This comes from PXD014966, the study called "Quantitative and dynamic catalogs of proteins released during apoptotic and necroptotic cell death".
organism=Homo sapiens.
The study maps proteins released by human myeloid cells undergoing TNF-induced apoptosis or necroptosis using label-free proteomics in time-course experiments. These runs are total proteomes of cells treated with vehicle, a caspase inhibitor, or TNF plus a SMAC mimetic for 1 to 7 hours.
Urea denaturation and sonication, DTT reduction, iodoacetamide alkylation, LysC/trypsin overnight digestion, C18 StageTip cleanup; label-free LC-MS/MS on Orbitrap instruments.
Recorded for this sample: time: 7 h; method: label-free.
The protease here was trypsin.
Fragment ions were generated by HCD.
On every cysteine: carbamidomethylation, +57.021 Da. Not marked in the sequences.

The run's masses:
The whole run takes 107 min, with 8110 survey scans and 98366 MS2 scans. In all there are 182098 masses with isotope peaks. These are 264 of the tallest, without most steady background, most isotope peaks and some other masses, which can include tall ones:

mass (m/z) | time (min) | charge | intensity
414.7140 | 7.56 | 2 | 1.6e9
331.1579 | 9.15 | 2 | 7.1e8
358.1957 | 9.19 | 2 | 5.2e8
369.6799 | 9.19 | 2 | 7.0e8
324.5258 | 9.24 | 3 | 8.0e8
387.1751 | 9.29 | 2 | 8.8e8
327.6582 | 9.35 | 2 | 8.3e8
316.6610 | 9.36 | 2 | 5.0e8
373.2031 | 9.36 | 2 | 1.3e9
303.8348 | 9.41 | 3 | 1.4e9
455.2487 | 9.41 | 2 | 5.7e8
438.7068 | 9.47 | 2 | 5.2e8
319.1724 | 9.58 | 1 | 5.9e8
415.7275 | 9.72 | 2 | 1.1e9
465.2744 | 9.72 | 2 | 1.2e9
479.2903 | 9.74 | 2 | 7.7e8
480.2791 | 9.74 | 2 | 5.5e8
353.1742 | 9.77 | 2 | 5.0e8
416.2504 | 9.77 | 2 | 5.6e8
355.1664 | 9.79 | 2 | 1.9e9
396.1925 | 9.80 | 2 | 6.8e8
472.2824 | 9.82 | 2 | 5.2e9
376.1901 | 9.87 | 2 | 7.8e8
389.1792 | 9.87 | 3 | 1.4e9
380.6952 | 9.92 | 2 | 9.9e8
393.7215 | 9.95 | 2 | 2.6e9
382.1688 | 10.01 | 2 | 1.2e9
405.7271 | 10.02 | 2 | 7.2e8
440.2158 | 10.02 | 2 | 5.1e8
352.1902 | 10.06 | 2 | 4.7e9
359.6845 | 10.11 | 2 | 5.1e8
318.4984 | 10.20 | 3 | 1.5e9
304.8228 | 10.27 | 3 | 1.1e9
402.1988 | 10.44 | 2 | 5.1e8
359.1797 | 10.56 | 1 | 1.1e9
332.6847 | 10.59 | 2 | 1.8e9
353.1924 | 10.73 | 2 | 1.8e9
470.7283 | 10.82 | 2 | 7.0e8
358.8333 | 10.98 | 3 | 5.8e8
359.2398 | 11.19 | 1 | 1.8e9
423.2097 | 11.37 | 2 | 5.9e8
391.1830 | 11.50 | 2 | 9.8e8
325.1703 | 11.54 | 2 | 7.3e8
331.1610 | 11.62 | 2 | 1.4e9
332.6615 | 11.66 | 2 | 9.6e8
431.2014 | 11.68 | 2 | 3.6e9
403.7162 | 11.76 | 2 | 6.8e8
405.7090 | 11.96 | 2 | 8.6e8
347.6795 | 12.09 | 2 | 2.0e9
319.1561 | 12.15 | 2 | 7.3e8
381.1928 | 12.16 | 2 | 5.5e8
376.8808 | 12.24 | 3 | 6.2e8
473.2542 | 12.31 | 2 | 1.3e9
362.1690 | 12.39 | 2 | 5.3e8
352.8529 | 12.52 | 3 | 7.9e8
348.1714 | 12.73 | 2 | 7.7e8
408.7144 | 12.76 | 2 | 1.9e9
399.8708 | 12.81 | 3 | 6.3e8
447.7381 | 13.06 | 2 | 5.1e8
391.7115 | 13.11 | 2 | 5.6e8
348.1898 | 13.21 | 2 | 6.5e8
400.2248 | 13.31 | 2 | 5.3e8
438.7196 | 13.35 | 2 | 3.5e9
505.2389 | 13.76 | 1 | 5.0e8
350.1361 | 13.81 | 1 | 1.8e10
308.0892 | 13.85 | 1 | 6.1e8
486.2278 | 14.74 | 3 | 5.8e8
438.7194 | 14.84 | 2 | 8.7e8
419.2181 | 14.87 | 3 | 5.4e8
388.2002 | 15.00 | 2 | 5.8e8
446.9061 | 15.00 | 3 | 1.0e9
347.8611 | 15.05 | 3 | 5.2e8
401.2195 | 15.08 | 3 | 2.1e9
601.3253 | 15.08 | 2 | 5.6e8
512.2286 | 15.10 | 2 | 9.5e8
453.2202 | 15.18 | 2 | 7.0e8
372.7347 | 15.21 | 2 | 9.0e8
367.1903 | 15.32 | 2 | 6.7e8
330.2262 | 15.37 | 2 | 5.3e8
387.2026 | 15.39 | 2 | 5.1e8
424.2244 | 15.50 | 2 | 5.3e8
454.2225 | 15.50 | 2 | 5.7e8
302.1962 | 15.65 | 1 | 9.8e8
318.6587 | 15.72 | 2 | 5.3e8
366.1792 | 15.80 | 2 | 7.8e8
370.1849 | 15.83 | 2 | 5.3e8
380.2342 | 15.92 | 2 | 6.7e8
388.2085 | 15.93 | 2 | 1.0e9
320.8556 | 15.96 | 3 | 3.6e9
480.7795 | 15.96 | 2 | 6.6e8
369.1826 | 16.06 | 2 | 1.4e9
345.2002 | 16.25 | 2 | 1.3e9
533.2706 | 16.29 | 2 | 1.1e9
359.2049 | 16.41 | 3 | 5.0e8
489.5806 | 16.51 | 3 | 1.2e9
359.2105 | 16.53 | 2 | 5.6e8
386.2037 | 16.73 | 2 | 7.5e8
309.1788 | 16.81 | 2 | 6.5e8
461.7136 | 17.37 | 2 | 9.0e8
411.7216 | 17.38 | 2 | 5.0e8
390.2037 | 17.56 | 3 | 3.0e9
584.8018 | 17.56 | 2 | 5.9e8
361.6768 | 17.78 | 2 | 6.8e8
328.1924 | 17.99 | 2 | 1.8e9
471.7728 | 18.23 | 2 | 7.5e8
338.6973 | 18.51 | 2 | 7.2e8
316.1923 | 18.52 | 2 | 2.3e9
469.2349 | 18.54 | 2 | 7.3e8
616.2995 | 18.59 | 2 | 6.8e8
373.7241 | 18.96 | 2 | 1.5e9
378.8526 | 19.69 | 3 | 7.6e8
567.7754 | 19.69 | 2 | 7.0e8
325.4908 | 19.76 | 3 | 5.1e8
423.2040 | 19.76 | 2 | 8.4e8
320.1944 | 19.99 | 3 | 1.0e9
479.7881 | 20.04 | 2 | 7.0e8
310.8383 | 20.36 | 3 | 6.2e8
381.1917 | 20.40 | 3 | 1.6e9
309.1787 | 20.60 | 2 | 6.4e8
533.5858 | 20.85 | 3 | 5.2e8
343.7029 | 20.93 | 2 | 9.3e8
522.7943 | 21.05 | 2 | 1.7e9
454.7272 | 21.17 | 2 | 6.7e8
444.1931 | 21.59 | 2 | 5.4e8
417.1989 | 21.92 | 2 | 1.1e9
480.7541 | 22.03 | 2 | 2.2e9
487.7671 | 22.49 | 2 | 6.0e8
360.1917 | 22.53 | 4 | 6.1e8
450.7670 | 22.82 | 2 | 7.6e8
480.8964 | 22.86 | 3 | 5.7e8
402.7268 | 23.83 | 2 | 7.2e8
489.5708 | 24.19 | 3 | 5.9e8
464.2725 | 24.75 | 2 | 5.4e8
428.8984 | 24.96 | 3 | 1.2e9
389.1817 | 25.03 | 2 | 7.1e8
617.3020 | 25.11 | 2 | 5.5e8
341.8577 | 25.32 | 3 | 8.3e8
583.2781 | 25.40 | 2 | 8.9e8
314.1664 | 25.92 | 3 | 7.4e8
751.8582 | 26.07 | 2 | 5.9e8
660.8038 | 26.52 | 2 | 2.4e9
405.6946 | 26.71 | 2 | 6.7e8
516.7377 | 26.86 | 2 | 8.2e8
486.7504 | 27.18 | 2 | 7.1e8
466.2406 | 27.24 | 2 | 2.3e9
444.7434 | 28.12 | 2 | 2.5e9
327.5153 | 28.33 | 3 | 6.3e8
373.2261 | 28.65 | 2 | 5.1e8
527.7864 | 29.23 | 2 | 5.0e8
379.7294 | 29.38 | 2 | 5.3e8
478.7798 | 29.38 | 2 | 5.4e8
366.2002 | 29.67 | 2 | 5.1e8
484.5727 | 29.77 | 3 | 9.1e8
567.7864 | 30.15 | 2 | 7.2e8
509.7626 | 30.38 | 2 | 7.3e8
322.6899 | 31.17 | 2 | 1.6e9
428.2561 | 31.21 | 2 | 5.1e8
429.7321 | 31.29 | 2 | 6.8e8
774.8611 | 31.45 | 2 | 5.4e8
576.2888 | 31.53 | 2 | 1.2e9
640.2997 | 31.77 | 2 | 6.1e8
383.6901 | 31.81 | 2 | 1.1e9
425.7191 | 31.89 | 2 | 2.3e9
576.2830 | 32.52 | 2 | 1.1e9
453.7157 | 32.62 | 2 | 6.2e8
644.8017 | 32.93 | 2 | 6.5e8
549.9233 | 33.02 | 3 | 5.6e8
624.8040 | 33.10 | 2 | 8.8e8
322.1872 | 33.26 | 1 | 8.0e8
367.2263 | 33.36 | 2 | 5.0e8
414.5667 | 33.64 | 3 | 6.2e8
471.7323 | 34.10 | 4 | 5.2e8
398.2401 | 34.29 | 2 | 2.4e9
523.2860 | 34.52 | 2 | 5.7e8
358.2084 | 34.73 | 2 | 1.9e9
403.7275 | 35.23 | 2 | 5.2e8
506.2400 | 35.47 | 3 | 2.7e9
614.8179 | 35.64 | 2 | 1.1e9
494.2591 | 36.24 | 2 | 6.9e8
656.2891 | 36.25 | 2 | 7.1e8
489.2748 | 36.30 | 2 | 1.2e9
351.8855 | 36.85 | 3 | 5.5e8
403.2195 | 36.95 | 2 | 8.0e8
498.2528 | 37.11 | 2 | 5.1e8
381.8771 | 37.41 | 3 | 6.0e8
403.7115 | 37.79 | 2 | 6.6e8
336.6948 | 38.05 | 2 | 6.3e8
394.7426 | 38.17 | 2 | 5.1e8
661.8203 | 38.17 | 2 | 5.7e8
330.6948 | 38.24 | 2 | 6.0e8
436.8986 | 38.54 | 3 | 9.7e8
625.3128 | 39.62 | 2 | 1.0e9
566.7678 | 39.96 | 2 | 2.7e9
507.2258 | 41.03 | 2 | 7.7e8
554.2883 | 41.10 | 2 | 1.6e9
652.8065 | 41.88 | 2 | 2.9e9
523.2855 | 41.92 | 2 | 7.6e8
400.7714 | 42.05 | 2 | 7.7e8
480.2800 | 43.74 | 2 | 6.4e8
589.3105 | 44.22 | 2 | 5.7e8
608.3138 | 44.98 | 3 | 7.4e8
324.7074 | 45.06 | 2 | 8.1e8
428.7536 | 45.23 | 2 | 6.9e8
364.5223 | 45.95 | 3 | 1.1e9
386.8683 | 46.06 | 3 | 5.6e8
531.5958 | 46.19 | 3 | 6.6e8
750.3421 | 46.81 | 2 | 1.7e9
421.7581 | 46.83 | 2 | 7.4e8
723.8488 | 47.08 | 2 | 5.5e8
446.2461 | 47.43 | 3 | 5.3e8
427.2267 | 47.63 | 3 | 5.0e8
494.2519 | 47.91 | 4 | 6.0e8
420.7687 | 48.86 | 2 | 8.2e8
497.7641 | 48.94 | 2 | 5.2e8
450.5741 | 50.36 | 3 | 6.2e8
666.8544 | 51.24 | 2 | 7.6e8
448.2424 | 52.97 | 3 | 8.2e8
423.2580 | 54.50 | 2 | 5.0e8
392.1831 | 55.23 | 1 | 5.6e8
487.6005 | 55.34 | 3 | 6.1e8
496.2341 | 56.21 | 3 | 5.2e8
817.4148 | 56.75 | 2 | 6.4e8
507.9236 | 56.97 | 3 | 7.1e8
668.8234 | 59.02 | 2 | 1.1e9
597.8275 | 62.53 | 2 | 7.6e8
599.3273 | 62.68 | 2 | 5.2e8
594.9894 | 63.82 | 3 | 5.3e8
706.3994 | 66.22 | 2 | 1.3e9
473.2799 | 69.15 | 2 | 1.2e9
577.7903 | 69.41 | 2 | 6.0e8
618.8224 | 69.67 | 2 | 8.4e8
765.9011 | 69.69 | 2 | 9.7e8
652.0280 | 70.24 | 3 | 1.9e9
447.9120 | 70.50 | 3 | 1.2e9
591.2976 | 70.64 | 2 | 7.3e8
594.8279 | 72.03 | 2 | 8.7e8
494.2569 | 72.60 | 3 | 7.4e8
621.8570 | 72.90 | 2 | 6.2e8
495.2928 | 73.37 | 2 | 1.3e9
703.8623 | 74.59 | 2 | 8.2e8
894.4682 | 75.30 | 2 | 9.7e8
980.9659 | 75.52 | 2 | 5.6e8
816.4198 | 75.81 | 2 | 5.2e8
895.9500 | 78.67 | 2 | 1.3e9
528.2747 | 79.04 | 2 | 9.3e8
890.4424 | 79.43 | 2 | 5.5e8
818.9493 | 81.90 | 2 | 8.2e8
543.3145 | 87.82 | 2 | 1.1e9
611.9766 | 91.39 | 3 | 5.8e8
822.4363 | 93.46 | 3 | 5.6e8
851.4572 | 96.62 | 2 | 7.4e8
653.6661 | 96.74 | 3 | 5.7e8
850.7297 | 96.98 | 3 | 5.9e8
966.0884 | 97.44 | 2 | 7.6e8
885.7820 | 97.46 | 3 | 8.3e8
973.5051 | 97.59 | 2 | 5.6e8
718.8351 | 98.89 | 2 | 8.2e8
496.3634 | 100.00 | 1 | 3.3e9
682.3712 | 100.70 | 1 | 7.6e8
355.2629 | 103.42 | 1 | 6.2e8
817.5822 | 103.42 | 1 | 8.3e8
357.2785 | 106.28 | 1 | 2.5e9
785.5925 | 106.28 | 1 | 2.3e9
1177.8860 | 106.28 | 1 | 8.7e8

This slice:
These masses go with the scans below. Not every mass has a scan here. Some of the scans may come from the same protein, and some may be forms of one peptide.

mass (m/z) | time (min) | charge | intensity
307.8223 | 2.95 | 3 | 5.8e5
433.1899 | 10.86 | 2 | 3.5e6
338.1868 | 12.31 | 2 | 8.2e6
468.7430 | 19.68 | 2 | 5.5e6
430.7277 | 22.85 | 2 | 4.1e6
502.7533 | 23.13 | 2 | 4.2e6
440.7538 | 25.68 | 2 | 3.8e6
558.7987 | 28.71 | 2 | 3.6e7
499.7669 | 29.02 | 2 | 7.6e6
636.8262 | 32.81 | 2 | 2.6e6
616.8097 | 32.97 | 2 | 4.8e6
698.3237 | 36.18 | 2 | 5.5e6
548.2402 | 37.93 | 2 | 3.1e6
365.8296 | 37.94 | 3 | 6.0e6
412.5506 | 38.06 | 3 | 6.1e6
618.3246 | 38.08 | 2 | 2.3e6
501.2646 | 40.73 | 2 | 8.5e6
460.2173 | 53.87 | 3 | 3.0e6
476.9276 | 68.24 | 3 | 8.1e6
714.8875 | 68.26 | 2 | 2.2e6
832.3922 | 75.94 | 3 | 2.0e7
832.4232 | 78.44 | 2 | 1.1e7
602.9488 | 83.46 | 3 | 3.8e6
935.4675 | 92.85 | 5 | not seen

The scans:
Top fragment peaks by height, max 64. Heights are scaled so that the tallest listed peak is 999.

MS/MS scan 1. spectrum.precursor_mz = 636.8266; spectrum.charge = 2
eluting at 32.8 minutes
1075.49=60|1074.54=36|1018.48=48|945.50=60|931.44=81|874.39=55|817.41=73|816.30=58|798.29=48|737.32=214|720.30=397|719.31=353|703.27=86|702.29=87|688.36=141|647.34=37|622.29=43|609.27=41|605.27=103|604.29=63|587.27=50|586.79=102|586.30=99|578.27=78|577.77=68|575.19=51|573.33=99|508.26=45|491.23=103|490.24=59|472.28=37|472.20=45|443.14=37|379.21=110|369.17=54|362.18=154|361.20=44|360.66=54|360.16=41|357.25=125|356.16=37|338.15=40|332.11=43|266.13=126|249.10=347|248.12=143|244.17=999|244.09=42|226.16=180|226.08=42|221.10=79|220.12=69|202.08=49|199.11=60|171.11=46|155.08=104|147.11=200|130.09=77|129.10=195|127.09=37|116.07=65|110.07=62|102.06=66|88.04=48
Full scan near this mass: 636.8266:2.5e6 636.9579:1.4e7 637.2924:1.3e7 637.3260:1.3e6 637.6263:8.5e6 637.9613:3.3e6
Putative peptide: TPEGLQESANVK, 90%
Protein: Microtubule-actin cross-linking factor 1, isoforms 1/2/3/4/5 (MACF1, Q9UPN3)
Marked peaks: 102.06: imm E; 129.10: y1-H2O; 130.09: y1-NH3; 147.11: y1; 171.11: a2; 199.11: b2; 586.30: y11^2+; 647.34: y6; 945.50: y9; 1074.54: y10
Probably co-isolated: QHLENDPGSNEDTDIPK [z=3] - 244.17: y2; 266.13: b2; 357.25: y3; 379.21: b3; 472.28: y4; 508.26: b4; 573.33: y5; 737.32: b6; 931.44: y8; 1018.48: y9; 1075.49: y10

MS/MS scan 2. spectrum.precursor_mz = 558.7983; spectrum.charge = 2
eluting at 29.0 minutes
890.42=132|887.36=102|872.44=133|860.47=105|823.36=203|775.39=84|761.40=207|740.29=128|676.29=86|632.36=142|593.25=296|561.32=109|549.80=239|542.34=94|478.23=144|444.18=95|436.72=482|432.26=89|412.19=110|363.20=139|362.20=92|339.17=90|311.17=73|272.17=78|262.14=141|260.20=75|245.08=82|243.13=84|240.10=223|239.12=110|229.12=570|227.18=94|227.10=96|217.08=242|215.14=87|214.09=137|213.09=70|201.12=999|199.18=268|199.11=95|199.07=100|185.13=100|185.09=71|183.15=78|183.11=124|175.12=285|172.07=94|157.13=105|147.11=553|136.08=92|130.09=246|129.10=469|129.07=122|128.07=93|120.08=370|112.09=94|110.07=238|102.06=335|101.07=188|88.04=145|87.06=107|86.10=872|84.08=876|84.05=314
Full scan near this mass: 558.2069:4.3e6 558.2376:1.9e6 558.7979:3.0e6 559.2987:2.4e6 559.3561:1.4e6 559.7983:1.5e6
Putative peptide: QQVEAAETIK, 99%
Protein: Microtubule-actin cross-linking factor 1, isoforms 1/2/3/4/5 (MACF1, Q9UPN3)
Marked peaks: 84.05: imm E-H2O; 84.08: imm K-NH3; 86.10: imm L/I; 101.07: a1; 102.06: imm E; 129.10: y1-H2O; 130.09: y1-NH3; 147.11: y1; 239.12: b2-H2O; 240.10: b2-NH3; 260.20: y2; 339.17: b3-NH3; 549.80: parent-H2O^2+; 561.32: y5; 632.36: y6; 761.40: y7; 860.47: y8
Probably co-isolated: VEFM(+15.99)DDTSR [z=2] - 175.12: y1; 229.12: b2; 363.20: y3; 593.25: y5; 740.29: y6; 887.36: y7

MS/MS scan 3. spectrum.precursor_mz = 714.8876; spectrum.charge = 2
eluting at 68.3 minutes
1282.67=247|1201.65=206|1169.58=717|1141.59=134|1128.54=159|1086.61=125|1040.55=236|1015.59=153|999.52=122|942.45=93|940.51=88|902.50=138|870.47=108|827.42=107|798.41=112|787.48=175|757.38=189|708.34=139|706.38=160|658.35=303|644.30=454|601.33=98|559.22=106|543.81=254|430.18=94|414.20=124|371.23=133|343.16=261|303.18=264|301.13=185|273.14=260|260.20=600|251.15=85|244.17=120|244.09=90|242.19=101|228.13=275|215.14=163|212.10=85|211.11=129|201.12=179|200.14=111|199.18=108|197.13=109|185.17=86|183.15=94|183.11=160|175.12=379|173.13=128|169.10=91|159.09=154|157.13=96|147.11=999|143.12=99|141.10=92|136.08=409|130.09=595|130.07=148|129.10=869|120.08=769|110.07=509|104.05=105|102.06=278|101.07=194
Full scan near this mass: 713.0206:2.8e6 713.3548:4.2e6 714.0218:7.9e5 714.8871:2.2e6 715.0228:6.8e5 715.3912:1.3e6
Putative peptide: LNDALDRLEELK, 99%
Protein: Microtubule-actin cross-linking factor 1, isoforms 1/2/3/4/5 (MACF1, Q9UPN3)
Marked peaks: 102.06: imm E; 129.10: y1-H2O; 130.09: y1-NH3; 147.11: y1; 200.14: a2; 211.11: b2-NH3; 228.13: b2; 242.19: y2-H2O; 260.20: y2; 343.16: b3; 371.23: y3-H2O; 414.20: b4; 543.81: y9^2+; 601.33: y10^2+; 658.35: y11^2+; 706.38: parent-NH3^2+; 787.48: y6; 798.41: b7; 902.50: y7; 1015.59: y8; 1040.55: b9; 1086.61: y9; 1141.59: a10; 1169.58: b10; 1201.65: y10; 1282.67: b11

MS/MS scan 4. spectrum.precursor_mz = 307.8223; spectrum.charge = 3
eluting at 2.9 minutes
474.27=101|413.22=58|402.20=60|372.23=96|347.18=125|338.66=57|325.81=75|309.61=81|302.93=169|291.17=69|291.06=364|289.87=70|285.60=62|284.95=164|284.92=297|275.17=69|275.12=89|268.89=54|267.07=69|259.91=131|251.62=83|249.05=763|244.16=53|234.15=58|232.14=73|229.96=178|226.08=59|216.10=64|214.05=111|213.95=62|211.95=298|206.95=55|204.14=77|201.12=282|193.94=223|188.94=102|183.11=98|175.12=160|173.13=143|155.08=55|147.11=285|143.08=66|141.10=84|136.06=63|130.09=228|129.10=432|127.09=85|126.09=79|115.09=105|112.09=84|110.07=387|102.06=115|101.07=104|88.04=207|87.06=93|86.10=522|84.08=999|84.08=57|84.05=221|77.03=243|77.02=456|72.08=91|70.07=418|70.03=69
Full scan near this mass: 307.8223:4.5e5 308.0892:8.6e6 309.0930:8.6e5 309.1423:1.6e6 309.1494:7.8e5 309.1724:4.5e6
Putative peptide: DLHHQGSK, 98%
Protein: Microtubule-actin cross-linking factor 1, isoforms 1/2/3/4/5 (MACF1, Q9UPN3)
Marked peaks: 84.05: imm Q-NH3; 84.08: imm K-NH3; 86.10: imm L/I; 88.04: a1; 101.07: imm Q; 110.07: imm H; 129.10: y1-H2O; 130.09: y1-NH3; 147.11: y1; 201.12: a2; 234.15: y2; 291.17: y3; 338.66: y6-NH3^2+; 347.18: y6^2+; 402.20: y4-NH3

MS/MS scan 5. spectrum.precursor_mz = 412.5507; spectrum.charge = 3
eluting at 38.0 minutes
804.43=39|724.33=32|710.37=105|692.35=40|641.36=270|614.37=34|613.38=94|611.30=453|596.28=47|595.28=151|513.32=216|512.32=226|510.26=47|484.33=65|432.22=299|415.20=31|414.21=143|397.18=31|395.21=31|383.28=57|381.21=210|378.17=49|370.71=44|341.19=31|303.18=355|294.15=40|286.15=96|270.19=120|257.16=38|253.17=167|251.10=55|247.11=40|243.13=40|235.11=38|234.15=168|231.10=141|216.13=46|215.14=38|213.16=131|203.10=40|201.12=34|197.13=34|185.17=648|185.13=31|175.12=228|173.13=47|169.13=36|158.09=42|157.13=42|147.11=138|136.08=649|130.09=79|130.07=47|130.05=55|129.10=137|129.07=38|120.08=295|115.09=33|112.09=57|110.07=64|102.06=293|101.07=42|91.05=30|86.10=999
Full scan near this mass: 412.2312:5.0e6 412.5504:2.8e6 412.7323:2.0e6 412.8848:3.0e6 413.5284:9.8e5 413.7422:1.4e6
Putative peptide: LRLEEYEQR, 99%
Protein: Microtubule-actin cross-linking factor 1, isoforms 1/2/3/4/5 (MACF1, Q9UPN3)
Marked peaks: 86.10: imm L/I; 101.07: imm Q; 102.06: imm E; 112.09: imm R-NH3; 136.08: imm Y; 158.09: y1-NH3; 175.12: y1; 215.14: int. LE-CO; 243.13: int. LE; 253.17: b2-NH3; 270.19: b2; 286.15: y2-NH3; 303.18: y2; 383.28: b3; 414.21: y3-H2O; 432.22: y3; 484.33: a4; 512.32: b4; 595.28: y4; 641.36: b5; 724.33: y5; 804.43: b6

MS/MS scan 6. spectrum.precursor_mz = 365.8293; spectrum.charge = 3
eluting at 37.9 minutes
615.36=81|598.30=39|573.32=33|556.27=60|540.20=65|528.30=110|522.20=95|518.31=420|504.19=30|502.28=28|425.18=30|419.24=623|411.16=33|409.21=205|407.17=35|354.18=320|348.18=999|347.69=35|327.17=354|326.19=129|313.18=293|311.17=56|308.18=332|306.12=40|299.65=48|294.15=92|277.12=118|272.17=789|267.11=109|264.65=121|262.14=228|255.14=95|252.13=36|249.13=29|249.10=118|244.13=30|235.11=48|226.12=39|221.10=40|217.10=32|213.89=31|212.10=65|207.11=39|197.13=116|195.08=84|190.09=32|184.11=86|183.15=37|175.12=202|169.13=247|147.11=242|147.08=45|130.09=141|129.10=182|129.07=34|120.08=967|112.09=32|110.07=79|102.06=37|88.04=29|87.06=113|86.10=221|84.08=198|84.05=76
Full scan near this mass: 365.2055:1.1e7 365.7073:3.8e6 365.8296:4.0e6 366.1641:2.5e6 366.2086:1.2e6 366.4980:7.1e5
Putative peptide: EHGTDFFDK, 99%
Protein: BRISC complex subunit Abraxas 2 (ABRAXAS2, Q15018)
Marked peaks: 84.05: imm E-H2O; 84.08: imm K-NH3; 88.04: imm D; 102.06: a1; 110.07: imm H; 120.08: imm F; 129.10: y1-H2O; 130.09: y1-NH3; 147.11: y1; 244.13: y2-H2O; 249.10: b2-H2O; 262.14: y2; 267.11: b2; 306.12: b3-H2O; 407.17: b4-H2O; 409.21: y3; 411.16: int. HGTD; 425.18: b4; 522.20: b5-H2O; 540.20: b5; 556.27: y4

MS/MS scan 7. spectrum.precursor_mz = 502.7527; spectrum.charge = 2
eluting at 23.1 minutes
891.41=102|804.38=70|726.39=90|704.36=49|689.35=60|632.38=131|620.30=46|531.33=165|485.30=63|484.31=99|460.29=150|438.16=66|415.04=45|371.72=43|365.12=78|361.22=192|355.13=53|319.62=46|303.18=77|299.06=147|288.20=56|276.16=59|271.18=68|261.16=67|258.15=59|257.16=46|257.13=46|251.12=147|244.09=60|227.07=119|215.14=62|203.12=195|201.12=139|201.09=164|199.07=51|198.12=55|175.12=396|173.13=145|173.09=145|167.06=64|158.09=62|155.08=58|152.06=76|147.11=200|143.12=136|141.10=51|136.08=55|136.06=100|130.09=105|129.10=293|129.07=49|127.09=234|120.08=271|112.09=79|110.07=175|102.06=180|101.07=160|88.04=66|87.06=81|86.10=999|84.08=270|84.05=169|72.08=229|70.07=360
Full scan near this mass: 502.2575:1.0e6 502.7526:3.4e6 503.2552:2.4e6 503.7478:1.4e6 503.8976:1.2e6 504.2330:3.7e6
Putative peptide: EDQTAVSVR, 99%
Protein: Microtubule-actin cross-linking factor 1, isoforms 1/2/3/4/5 (MACF1, Q9UPN3)
Marked peaks: 72.08: imm V; 84.05: imm E-H2O; 88.04: imm D; 101.07: imm Q; 102.06: a1; 112.09: imm R-NH3; 158.09: y1-NH3; 175.12: y1; 227.07: b2-H2O; 257.16: y2-NH3; 258.15: int. AVS; 355.13: b3-H2O; 361.22: y3; 371.72: y7-H2O^2+; 460.29: y4; 531.33: y5; 632.38: y6

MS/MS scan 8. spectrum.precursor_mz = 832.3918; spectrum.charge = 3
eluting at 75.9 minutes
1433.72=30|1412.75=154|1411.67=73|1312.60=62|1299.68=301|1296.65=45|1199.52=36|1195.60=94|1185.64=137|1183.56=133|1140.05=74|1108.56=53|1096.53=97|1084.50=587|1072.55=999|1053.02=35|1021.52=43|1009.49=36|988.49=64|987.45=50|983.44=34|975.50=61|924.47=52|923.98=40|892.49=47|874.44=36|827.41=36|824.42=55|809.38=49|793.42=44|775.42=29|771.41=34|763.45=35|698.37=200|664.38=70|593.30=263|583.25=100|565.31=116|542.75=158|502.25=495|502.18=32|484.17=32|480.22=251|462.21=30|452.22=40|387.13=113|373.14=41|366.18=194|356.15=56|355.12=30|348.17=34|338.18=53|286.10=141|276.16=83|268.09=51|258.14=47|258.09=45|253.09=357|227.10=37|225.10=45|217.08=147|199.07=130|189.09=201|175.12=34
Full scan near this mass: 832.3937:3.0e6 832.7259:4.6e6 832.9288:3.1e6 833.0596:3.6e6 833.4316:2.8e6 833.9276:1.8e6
Putative peptide: DTSSEEVNLSHIVPCEPVPEEK, 99%
Protein: Spartin (SPART, Q8N0X7)
Marked peaks: 189.09: a2; 199.07: b2-H2O; 217.08: b2; 225.10: int. SH; 227.10: int. EP; 258.14: y2-H2O; 276.16: y2; 286.10: b3-H2O; 338.18: int. LSH; 356.15: int. PEE; 373.14: b4-H2O; 387.13: int. PCE; 452.22: int. NLSH; 502.18: b5-H2O; 502.25: y4; 542.75: y9^2+; 583.25: int. PCEPV; 698.37: y6; 827.41: y7; 874.44: y15^2+; 923.98: y16^2+; 924.47: y16^2+ isotope; 987.45: y8; 988.49: y17^2+; 1053.02: y18^2+; 1084.50: y9; 1096.53: y19^2+; 1140.05: y20^2+; 1183.56: y10; 1199.52: b11; 1296.65: y11; 1312.60: b12; 1411.67: b13; 1433.72: y12

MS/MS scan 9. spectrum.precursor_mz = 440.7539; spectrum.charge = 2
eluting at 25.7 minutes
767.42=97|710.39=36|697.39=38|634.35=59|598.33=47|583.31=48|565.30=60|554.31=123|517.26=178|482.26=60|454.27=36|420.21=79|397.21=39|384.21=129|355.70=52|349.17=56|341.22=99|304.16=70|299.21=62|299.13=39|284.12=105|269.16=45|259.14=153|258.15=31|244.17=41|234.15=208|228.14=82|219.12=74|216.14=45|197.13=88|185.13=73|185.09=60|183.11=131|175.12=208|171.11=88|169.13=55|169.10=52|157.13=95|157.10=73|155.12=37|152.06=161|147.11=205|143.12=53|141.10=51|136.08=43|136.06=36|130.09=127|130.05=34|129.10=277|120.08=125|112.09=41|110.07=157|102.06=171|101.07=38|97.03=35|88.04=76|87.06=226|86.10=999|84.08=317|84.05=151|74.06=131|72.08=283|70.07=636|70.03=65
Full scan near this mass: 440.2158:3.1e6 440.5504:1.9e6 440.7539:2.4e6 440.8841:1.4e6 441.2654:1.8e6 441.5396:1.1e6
Putative peptide: LGGVLHER, 98%
Protein: Microtubule-actin cross-linking factor 1, isoforms 1/2/3/4/5 (MACF1, Q9UPN3)
Marked peaks: 72.08: imm V; 84.05: imm E-H2O; 86.10: imm L/I; 102.06: imm E; 110.07: imm H; 112.09: imm R-NH3; 143.12: a2; 171.11: b2; 175.12: y1; 228.14: b3; 304.16: y2; 355.70: y6^2+; 384.21: y7^2+; 554.31: y4; 710.39: y6; 767.42: y7

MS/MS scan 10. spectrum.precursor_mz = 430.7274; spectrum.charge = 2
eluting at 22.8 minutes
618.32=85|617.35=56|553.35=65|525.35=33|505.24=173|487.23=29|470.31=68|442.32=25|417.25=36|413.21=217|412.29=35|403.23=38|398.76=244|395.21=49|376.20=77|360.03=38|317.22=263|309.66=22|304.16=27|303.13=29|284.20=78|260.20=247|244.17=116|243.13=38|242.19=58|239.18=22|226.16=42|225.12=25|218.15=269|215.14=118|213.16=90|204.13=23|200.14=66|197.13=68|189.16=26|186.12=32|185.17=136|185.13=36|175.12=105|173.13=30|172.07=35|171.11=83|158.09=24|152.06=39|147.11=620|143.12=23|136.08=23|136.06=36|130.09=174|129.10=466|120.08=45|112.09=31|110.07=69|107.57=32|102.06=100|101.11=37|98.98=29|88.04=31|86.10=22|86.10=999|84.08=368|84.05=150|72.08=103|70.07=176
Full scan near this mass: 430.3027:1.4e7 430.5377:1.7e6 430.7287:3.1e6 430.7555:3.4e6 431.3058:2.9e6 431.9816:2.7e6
Putative peptide: no peptide assigned

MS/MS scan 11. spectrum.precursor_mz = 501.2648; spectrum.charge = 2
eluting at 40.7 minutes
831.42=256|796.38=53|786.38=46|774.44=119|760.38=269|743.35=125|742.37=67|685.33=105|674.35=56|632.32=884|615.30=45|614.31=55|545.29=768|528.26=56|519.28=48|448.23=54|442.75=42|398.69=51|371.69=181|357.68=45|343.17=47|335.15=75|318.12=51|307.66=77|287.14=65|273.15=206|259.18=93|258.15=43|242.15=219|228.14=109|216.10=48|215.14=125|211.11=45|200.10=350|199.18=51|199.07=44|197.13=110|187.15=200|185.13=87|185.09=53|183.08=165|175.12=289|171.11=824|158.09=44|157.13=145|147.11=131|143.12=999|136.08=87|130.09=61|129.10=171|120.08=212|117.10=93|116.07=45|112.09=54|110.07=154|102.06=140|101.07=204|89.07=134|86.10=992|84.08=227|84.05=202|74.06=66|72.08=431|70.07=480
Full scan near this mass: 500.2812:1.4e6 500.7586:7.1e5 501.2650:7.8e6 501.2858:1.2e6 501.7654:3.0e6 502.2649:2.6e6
Putative peptide: GLAQSPLCR, 99%
Protein: Leucine-rich repeat-containing protein 58 (LRRC58, Q96CX6)
Marked peaks: 70.07: imm P; 84.05: imm Q-NH3; 86.10: imm L/I; 101.07: imm Q; 112.09: imm R-NH3; 143.12: a2; 157.13: int. LA-CO; 158.09: y1-NH3; 171.11: b2; 175.12: y1; 185.09: int. SP; 185.13: int. LA; 200.10: int. AQ; 216.10: int. QS; 242.15: b3; 273.15: y4^2+; 287.14: int. AQS; 307.66: y5-H2O^2+; 318.12: y2-NH3; 335.15: y2; 371.69: y6-H2O^2+; 448.23: y3; 528.26: y4-NH3; 545.29: y4; 614.31: y5-H2O; 615.30: y5-NH3; 632.32: y5; 742.37: y6-H2O; 743.35: y6-NH3; 760.38: y6; 831.42: y7

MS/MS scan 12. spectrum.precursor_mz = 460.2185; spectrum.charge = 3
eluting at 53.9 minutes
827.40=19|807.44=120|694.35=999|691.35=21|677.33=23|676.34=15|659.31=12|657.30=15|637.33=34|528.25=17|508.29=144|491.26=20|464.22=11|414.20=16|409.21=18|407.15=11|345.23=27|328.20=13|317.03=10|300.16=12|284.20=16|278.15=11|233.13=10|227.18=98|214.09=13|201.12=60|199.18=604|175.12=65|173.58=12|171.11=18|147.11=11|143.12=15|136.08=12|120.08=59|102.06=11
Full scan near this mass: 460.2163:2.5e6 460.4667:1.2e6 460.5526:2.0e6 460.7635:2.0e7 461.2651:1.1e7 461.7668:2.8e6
Putative peptide: GSFM(+15.99)LGLETHDR, 90%
Protein: COP9 signalosome complex subunit 5 (COPS5, Q92905)
Marked peaks: 102.06: imm E; 120.08: imm F; 175.12: y1; 414.20: y7^2+; 528.25: y4; 657.30: y5; 827.40: y7
Probably co-isolated: LIGEYGLR [z=2] - 227.18: b2; 284.20: b3; 345.23: y3; 508.29: y4; 637.33: y5; 694.35: y6; 807.44: y7

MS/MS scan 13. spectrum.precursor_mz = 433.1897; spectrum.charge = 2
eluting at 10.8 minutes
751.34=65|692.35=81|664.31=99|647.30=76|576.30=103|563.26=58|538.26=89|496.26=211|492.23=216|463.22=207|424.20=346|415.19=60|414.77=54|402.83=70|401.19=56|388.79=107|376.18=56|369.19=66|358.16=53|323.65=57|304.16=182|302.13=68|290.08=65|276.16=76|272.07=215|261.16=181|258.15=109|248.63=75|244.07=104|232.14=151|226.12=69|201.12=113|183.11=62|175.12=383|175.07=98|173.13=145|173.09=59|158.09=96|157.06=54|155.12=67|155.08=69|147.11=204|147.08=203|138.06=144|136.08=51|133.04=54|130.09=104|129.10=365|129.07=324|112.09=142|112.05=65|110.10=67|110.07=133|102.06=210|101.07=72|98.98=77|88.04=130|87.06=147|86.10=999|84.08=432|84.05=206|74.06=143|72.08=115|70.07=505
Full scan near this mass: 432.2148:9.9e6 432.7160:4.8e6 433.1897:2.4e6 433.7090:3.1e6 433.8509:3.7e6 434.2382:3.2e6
Putative peptide: ECISDNK, 95%
Protein: Microtubule-actin cross-linking factor 1, isoforms 1/2/3/4/5 (MACF1, Q9UPN3)
Marked peaks: 84.05: imm E-H2O; 84.08: imm K-NH3; 86.10: imm L/I; 87.06: imm N; 88.04: imm D; 102.06: a1; 129.10: y1-H2O; 130.09: y1-NH3; 133.04: imm C(cam); 147.11: y1; 261.16: y2; 272.07: b2-H2O; 290.08: b2; 376.18: y3; 463.22: y4; 576.30: y5

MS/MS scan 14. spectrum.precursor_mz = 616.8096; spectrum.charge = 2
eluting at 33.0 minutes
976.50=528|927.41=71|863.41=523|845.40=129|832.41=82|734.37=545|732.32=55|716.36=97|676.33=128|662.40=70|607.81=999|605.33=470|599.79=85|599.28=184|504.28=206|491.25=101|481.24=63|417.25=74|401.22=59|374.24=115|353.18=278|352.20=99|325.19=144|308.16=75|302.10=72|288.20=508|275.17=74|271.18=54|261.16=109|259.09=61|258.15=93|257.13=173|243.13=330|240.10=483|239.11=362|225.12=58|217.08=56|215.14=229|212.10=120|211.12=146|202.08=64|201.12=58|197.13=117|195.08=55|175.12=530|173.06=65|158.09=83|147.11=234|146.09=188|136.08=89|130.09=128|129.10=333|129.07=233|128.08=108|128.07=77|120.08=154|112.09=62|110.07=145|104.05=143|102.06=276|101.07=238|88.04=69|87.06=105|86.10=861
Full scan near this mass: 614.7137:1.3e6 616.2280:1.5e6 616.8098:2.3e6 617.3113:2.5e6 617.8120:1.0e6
Putative peptide: QQLEETSEIR, 99%
Protein: Microtubule-actin cross-linking factor 1, isoforms 1/2/3/4/5 (MACF1, Q9UPN3)
Marked peaks: 86.10: imm L/I; 101.07: a1; 102.06: imm E; 112.09: imm R-NH3; 158.09: y1-NH3; 175.12: y1; 215.14: int. LE-CO; 217.08: int. SE; 225.12: int. LE-H2O; 239.11: b2-H2O; 240.10: b2-NH3; 243.13: int. LE; 257.13: b2; 259.09: int. EE; 271.18: y2-NH3; 288.20: y2; 352.20: b3-H2O; 353.18: b3-NH3; 417.25: y3; 481.24: b4-H2O; 504.28: y4; 605.33: y5; 607.81: parent-H2O^2+; 716.36: y6-H2O; 734.37: y6; 845.40: y7-H2O; 863.41: y7; 927.41: b8-H2O; 976.50: y8

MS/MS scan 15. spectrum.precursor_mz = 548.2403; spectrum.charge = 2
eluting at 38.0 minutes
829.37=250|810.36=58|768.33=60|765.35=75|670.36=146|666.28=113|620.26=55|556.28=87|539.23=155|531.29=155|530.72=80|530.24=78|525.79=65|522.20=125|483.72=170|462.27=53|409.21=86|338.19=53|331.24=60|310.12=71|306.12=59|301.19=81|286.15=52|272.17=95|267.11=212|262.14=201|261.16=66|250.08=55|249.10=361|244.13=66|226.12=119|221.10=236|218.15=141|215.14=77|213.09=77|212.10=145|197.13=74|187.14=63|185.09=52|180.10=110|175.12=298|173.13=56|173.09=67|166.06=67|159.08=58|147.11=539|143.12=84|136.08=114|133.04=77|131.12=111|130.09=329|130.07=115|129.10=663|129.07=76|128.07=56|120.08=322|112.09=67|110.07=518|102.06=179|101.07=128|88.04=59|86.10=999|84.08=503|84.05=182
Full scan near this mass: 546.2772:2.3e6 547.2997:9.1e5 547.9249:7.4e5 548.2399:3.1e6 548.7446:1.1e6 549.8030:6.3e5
Same neutral mass as scan 6, at another charge and at about the same time. Recurring here: scan 6's b2, y1, y2, y3 and y4.
Putative peptide: EHGTDFFDK, 99%
Protein: BRISC complex subunit Abraxas 2 (ABRAXAS2, Q15018)
Marked peaks: 84.05: imm E-H2O; 84.08: imm K-NH3; 88.04: imm D; 102.06: a1; 110.07: imm H; 120.08: imm F; 129.10: y1-H2O; 130.09: y1-NH3; 147.11: y1; 244.13: y2-H2O; 249.10: b2-H2O; 262.14: y2; 267.11: b2; 306.12: b3-H2O; 409.21: y3; 483.72: y8^2+; 522.20: b5-H2O; 539.23: parent-H2O^2+; 556.28: y4; 829.37: y7

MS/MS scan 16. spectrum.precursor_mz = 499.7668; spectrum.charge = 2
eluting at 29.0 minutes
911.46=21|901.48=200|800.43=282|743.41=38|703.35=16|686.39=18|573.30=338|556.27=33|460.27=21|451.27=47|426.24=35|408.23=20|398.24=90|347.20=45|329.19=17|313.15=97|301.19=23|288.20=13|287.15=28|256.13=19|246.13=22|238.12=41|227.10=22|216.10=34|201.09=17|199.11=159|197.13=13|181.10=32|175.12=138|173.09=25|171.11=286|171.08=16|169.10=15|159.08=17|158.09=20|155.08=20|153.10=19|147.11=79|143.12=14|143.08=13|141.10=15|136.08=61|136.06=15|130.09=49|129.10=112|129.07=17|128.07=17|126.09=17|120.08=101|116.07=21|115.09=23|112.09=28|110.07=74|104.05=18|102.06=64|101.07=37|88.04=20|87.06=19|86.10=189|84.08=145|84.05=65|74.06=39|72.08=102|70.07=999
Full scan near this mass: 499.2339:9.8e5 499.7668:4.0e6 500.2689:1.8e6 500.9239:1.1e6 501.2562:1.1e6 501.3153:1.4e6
Putative peptide: PTGGLPETAR, 99%
Protein: Microtubule-actin cross-linking factor 1, isoforms 1/2/3/4/5 (MACF1, Q9UPN3)
Marked peaks: 70.07: imm P; 74.06: imm T; 84.05: imm E-H2O; 86.10: imm L/I; 102.06: imm E; 112.09: imm R-NH3; 155.08: int. TA-H2O; 158.09: y1-NH3; 159.08: int. TG; 171.11: a2; 173.09: int. TA; 175.12: y1; 181.10: b2-H2O; 199.11: b2; 216.10: int. TGG; 227.10: int. PE; 238.12: b3-H2O; 256.13: b3; 287.15: y5^2+; 313.15: b4; 329.19: int. TGGL; 347.20: y3; 398.24: a5; 408.23: b5-H2O; 426.24: b5; 556.27: y5-NH3; 573.30: y5; 743.41: y7; 800.43: y8; 901.48: y9

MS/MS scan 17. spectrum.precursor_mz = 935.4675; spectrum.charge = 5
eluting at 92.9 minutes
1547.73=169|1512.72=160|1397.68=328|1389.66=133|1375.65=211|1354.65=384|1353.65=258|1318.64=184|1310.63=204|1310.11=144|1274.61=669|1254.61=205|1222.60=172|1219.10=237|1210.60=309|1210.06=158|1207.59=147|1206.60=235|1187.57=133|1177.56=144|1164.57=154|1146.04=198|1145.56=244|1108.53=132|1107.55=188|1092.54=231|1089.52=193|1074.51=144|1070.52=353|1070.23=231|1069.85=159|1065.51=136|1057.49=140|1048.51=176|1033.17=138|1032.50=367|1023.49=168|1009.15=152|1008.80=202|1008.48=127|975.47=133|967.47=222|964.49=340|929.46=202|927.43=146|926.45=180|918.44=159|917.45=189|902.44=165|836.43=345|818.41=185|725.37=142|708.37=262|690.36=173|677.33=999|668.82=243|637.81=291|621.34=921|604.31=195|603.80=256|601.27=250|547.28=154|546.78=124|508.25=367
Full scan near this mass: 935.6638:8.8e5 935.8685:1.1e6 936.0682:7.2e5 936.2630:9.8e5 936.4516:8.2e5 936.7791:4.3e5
Putative peptide: HQELLSQQQNFILATQSAQAFLDQHGHNLTPEEQQM(+15.99)LQQK, 90%
Protein: Microtubule-actin cross-linking factor 1, isoforms 1/2/3/4/5 (MACF1, Q9UPN3)
Marked peaks: 508.25: b4; 546.78: b9^2+; 547.28: b9^2+ isotope; 603.80: b10^2+; 604.31: b5-NH3; 621.34: b5; 637.81: y10^2+; 668.82: b11-NH3^2+; 677.33: b11^2+; 690.36: b6-H2O; 708.37: b6; 725.37: b12-NH3^2+; 818.41: b7-H2O; 836.43: b7; 902.44: y7-NH3; 964.49: b8; 967.47: y16^2+; 975.47: b17-NH3^2+; 1008.48: y26^3+; 1048.51: y8; 1069.85: y28^3+; 1092.54: b9; 1107.55: y29^3+; 1145.56: y19^2+; 1177.56: y9; 1206.60: b10; 1210.06: y20-H2O^2+; 1219.10: y20^2+; 1254.61: y21^2+; 1274.61: y10; 1310.11: y22-NH3^2+; 1318.64: y22^2+; 1353.65: b11; 1354.65: b11 isotope; 1375.65: y11; 1397.68: y24^2+; 1512.72: y39^3+; 1547.73: y27^2+

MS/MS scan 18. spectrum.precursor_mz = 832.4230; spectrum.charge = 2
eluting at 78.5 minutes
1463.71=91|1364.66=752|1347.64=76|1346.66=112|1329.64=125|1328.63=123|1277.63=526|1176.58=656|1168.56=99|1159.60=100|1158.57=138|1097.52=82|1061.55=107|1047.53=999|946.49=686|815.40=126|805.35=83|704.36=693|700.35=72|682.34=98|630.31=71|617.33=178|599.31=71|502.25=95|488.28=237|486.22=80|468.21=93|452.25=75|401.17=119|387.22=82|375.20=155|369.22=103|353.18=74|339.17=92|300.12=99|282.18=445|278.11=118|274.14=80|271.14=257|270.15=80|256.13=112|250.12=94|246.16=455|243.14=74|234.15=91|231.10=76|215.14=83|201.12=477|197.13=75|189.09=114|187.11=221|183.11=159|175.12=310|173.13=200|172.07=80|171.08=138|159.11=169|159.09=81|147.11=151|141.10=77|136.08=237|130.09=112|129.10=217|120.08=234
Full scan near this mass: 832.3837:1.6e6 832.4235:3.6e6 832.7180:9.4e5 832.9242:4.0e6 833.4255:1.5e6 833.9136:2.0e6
Putative peptide: LSVSTETLESELEAR, 99%
Protein: Leucine-rich repeat-containing protein 58 (LRRC58, Q96CX6)
Marked peaks: 159.11: int. SV-CO; 171.08: int. ST-H2O; 173.13: a2; 175.12: y1; 183.11: b2-H2O; 187.11: int. SV; 189.09: int. ST; 197.13: int. TL-H2O; 201.12: b2; 215.14: int. TL; 231.10: int. TE; 243.14: int. LE; 246.16: y2; 256.13: int. SVS-H2O; 274.14: int. SVS; 282.18: b3-H2O; 369.22: b4-H2O; 375.20: y3; 387.22: b4; 488.28: y4; 599.31: b6-H2O; 617.33: y5; 630.31: y11-H2O^2+; 700.35: b7-H2O; 704.36: y6; 946.49: y8; 1047.53: b10; 1158.57: b11-H2O; 1176.58: b11; 1277.63: y11; 1346.66: y12-H2O; 1347.64: y12-NH3; 1364.66: y12

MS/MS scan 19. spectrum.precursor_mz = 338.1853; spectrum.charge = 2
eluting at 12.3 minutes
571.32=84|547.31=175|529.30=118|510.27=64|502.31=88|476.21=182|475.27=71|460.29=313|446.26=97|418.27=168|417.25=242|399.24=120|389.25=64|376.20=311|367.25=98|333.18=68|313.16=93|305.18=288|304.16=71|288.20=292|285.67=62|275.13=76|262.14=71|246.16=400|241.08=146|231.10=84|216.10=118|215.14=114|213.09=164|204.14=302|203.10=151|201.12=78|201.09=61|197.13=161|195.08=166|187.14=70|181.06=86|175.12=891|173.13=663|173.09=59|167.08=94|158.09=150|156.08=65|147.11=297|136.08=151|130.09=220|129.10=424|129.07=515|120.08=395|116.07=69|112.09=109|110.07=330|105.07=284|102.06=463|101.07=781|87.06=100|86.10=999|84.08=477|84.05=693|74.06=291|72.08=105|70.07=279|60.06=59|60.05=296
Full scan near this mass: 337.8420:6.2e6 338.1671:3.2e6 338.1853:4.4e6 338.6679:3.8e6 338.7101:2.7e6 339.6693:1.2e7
Putative peptide: GAEITGK, 90%
Protein: Spartin (SPART, Q8N0X7)
Marked peaks: 74.06: imm T; 84.05: imm E-H2O; 84.08: imm K-NH3; 86.10: imm L/I; 101.07: a2; 102.06: imm E; 129.07: b2; 129.10: y1-H2O; 130.09: y1-NH3; 147.11: y1; 201.12: y4-NH3^2+; 204.14: y2; 305.18: y3; 418.27: y4; 529.30: y5-H2O; 547.31: y5

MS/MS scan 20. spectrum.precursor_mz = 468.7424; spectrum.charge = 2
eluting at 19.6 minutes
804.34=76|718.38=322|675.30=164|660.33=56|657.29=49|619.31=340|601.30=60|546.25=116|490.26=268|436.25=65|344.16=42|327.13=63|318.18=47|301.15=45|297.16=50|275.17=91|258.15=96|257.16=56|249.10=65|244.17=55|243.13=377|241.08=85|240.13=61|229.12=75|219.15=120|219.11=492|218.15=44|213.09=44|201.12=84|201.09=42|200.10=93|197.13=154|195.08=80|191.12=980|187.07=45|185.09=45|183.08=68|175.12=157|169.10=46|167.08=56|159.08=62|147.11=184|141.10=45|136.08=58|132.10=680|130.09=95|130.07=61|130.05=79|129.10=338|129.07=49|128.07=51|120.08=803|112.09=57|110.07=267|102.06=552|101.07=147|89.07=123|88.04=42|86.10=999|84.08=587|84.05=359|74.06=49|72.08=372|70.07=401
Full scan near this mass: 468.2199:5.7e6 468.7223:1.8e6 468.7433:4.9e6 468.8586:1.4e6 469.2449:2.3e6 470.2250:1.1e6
Putative peptide: AFVESQQK, 99%
Protein: Microtubule-actin cross-linking factor 1, isoforms 1/2/3/4/5 (MACF1, Q9UPN3)
Marked peaks: 72.08: imm V; 84.05: imm E-H2O; 84.08: imm K-NH3; 101.07: imm Q; 102.06: imm E; 120.08: imm F; 129.10: y1-H2O; 130.09: y1-NH3; 147.11: y1; 191.12: a2; 219.11: b2; 257.16: y2-H2O; 258.15: y2-NH3; 275.17: y2; 301.15: y5-H2O^2+; 318.18: b3; 344.16: int. SQQ; 490.26: y4; 601.30: y5-H2O; 619.31: y5; 718.38: y6

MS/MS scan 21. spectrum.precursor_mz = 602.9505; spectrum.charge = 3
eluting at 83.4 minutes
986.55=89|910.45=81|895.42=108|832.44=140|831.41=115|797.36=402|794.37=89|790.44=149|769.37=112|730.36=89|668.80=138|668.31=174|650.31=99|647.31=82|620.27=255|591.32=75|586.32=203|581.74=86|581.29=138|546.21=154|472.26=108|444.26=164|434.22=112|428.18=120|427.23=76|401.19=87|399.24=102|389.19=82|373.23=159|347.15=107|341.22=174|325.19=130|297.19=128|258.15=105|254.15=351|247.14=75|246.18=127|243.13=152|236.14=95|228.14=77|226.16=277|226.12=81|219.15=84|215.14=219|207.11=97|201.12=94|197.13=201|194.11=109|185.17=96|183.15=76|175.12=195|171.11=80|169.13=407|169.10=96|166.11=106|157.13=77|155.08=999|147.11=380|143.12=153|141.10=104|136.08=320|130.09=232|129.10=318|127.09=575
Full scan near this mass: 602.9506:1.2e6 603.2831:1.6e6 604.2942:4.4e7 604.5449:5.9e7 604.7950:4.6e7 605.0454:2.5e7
Putative peptide: RNYFSELTM(+15.99)ELEEK as its M+2 isotope, 90%
Protein: Microtubule-actin cross-linking factor 1, isoforms 1/2/3/4/5 (MACF1, Q9UPN3)
Marked peaks: 129.10: y1-H2O; 130.09: y1-NH3; 136.08: imm Y; 147.11: y1; 258.15: y2-H2O; 434.22: b3; 581.29: b4; 647.31: y5; 650.31: b5-H2O; 668.31: b5; 730.36: y6-CH4SO; 769.37: a6; 794.37: y6; 797.36: b6; 831.41: y7-CH4SO; 895.42: y7; 910.45: b7

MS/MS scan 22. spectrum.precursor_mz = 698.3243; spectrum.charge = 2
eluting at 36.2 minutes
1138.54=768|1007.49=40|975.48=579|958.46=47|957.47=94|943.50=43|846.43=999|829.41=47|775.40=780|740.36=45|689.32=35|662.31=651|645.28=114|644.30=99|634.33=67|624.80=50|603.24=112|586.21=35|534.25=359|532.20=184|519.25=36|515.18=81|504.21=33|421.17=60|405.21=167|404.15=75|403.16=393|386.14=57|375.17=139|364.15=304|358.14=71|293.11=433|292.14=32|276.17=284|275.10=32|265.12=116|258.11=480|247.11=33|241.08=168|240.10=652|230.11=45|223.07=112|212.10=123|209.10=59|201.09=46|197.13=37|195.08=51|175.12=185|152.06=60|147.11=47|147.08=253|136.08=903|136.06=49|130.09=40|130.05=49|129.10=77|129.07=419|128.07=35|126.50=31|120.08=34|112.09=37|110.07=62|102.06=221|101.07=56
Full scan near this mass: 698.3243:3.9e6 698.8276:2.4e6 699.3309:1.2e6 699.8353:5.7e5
Putative peptide: EQYEALQEETR, 99%
Protein: Microtubule-actin cross-linking factor 1, isoforms 1/2/3/4/5 (MACF1, Q9UPN3)
Marked peaks: 101.07: imm Q; 102.06: a1; 112.09: imm R-NH3; 136.08: imm Y; 175.12: y1; 201.09: int. EA; 230.11: a2; 240.10: b2-H2O; 241.08: b2-NH3; 258.11: b2; 265.12: int. YE-CO; 275.10: int. YE-H2O; 276.17: y2; 293.11: int. YE; 364.15: int. YEA; 403.16: b3-H2O; 405.21: y3; 421.17: b3; 532.20: b4-H2O; 534.25: y4; 603.24: b5-H2O; 624.80: y10-H2O^2+; 644.30: y5-H2O; 645.28: y5-NH3; 662.31: y5; 689.32: parent-H2O^2+; 775.40: y6; 829.41: y7-NH3; 846.43: y7; 957.47: y8-H2O; 975.48: y8; 1138.54: y9

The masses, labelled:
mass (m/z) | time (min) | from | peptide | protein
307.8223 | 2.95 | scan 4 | DLHHQGSK | MACF1
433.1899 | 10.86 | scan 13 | ECISDNK | MACF1
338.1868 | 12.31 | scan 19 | GAEITGK | SPART
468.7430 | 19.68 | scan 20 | AFVESQQK | MACF1
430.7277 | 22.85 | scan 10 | no label | -
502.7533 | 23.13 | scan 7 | EDQTAVSVR | MACF1
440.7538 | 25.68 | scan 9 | LGGVLHER | MACF1
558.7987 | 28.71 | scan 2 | QQVEAAETIK | MACF1
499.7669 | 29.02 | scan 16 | PTGGLPETAR | MACF1
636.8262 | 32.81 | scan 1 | TPEGLQESANVK | MACF1
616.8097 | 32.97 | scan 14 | QQLEETSEIR | MACF1
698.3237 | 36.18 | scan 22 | EQYEALQEETR | MACF1
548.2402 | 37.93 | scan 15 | EHGTDFFDK | ABRAXAS2
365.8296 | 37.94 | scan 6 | EHGTDFFDK | ABRAXAS2
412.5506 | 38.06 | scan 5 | LRLEEYEQR | MACF1
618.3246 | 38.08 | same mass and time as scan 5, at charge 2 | LRLEEYEQR | MACF1
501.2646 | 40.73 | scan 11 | GLAQSPLCR | LRRC58
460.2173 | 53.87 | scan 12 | GSFM(+15.99)LGLETHDR | COPS5
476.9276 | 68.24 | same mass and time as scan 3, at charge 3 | LNDALDRLEELK | MACF1
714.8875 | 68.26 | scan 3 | LNDALDRLEELK | MACF1
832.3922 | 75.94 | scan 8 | DTSSEEVNLSHIVPCEPVPEEK | SPART
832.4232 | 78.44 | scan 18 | LSVSTETLESELEAR | LRRC58
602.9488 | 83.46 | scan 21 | RNYFSELTM(+15.99)ELEEK as its M+2 isotope | MACF1
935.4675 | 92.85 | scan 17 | HQELLSQQQNFILATQSAQAFLDQHGHNLTPEEQQM(+15.99)LQQK | MACF1

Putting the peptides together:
- Scans 1, 2, 3, 4, 5, 7, 9, 13, 14, 16, 17, 20, 21 and 22: 14 peptides of Microtubule-actin cross-linking factor 1, isoforms 1/2/3/4/5 (MACF1, Q9UPN3). These scans cover residues 719-732, 1058-1066, 1359-1366, 2020-2031, 2120-2128, 3214-3221, 3708-3718, 3816-3855, 4449-4456, 4726-4735, 5929-5935, 6042-6051, 6360-6369 and 7010-7021 of its 7388 residues.
- Scans 8 and 19: 2 peptides of Spartin (SPART, Q8N0X7). These scans cover residues 391-412 and 441-447 of its 666 residues.
- Scans 11 and 18: 2 peptides of Leucine-rich repeat-containing protein 58 (LRRC58, Q96CX6). These scans cover residues 21-35 and 112-120 of its 371 residues.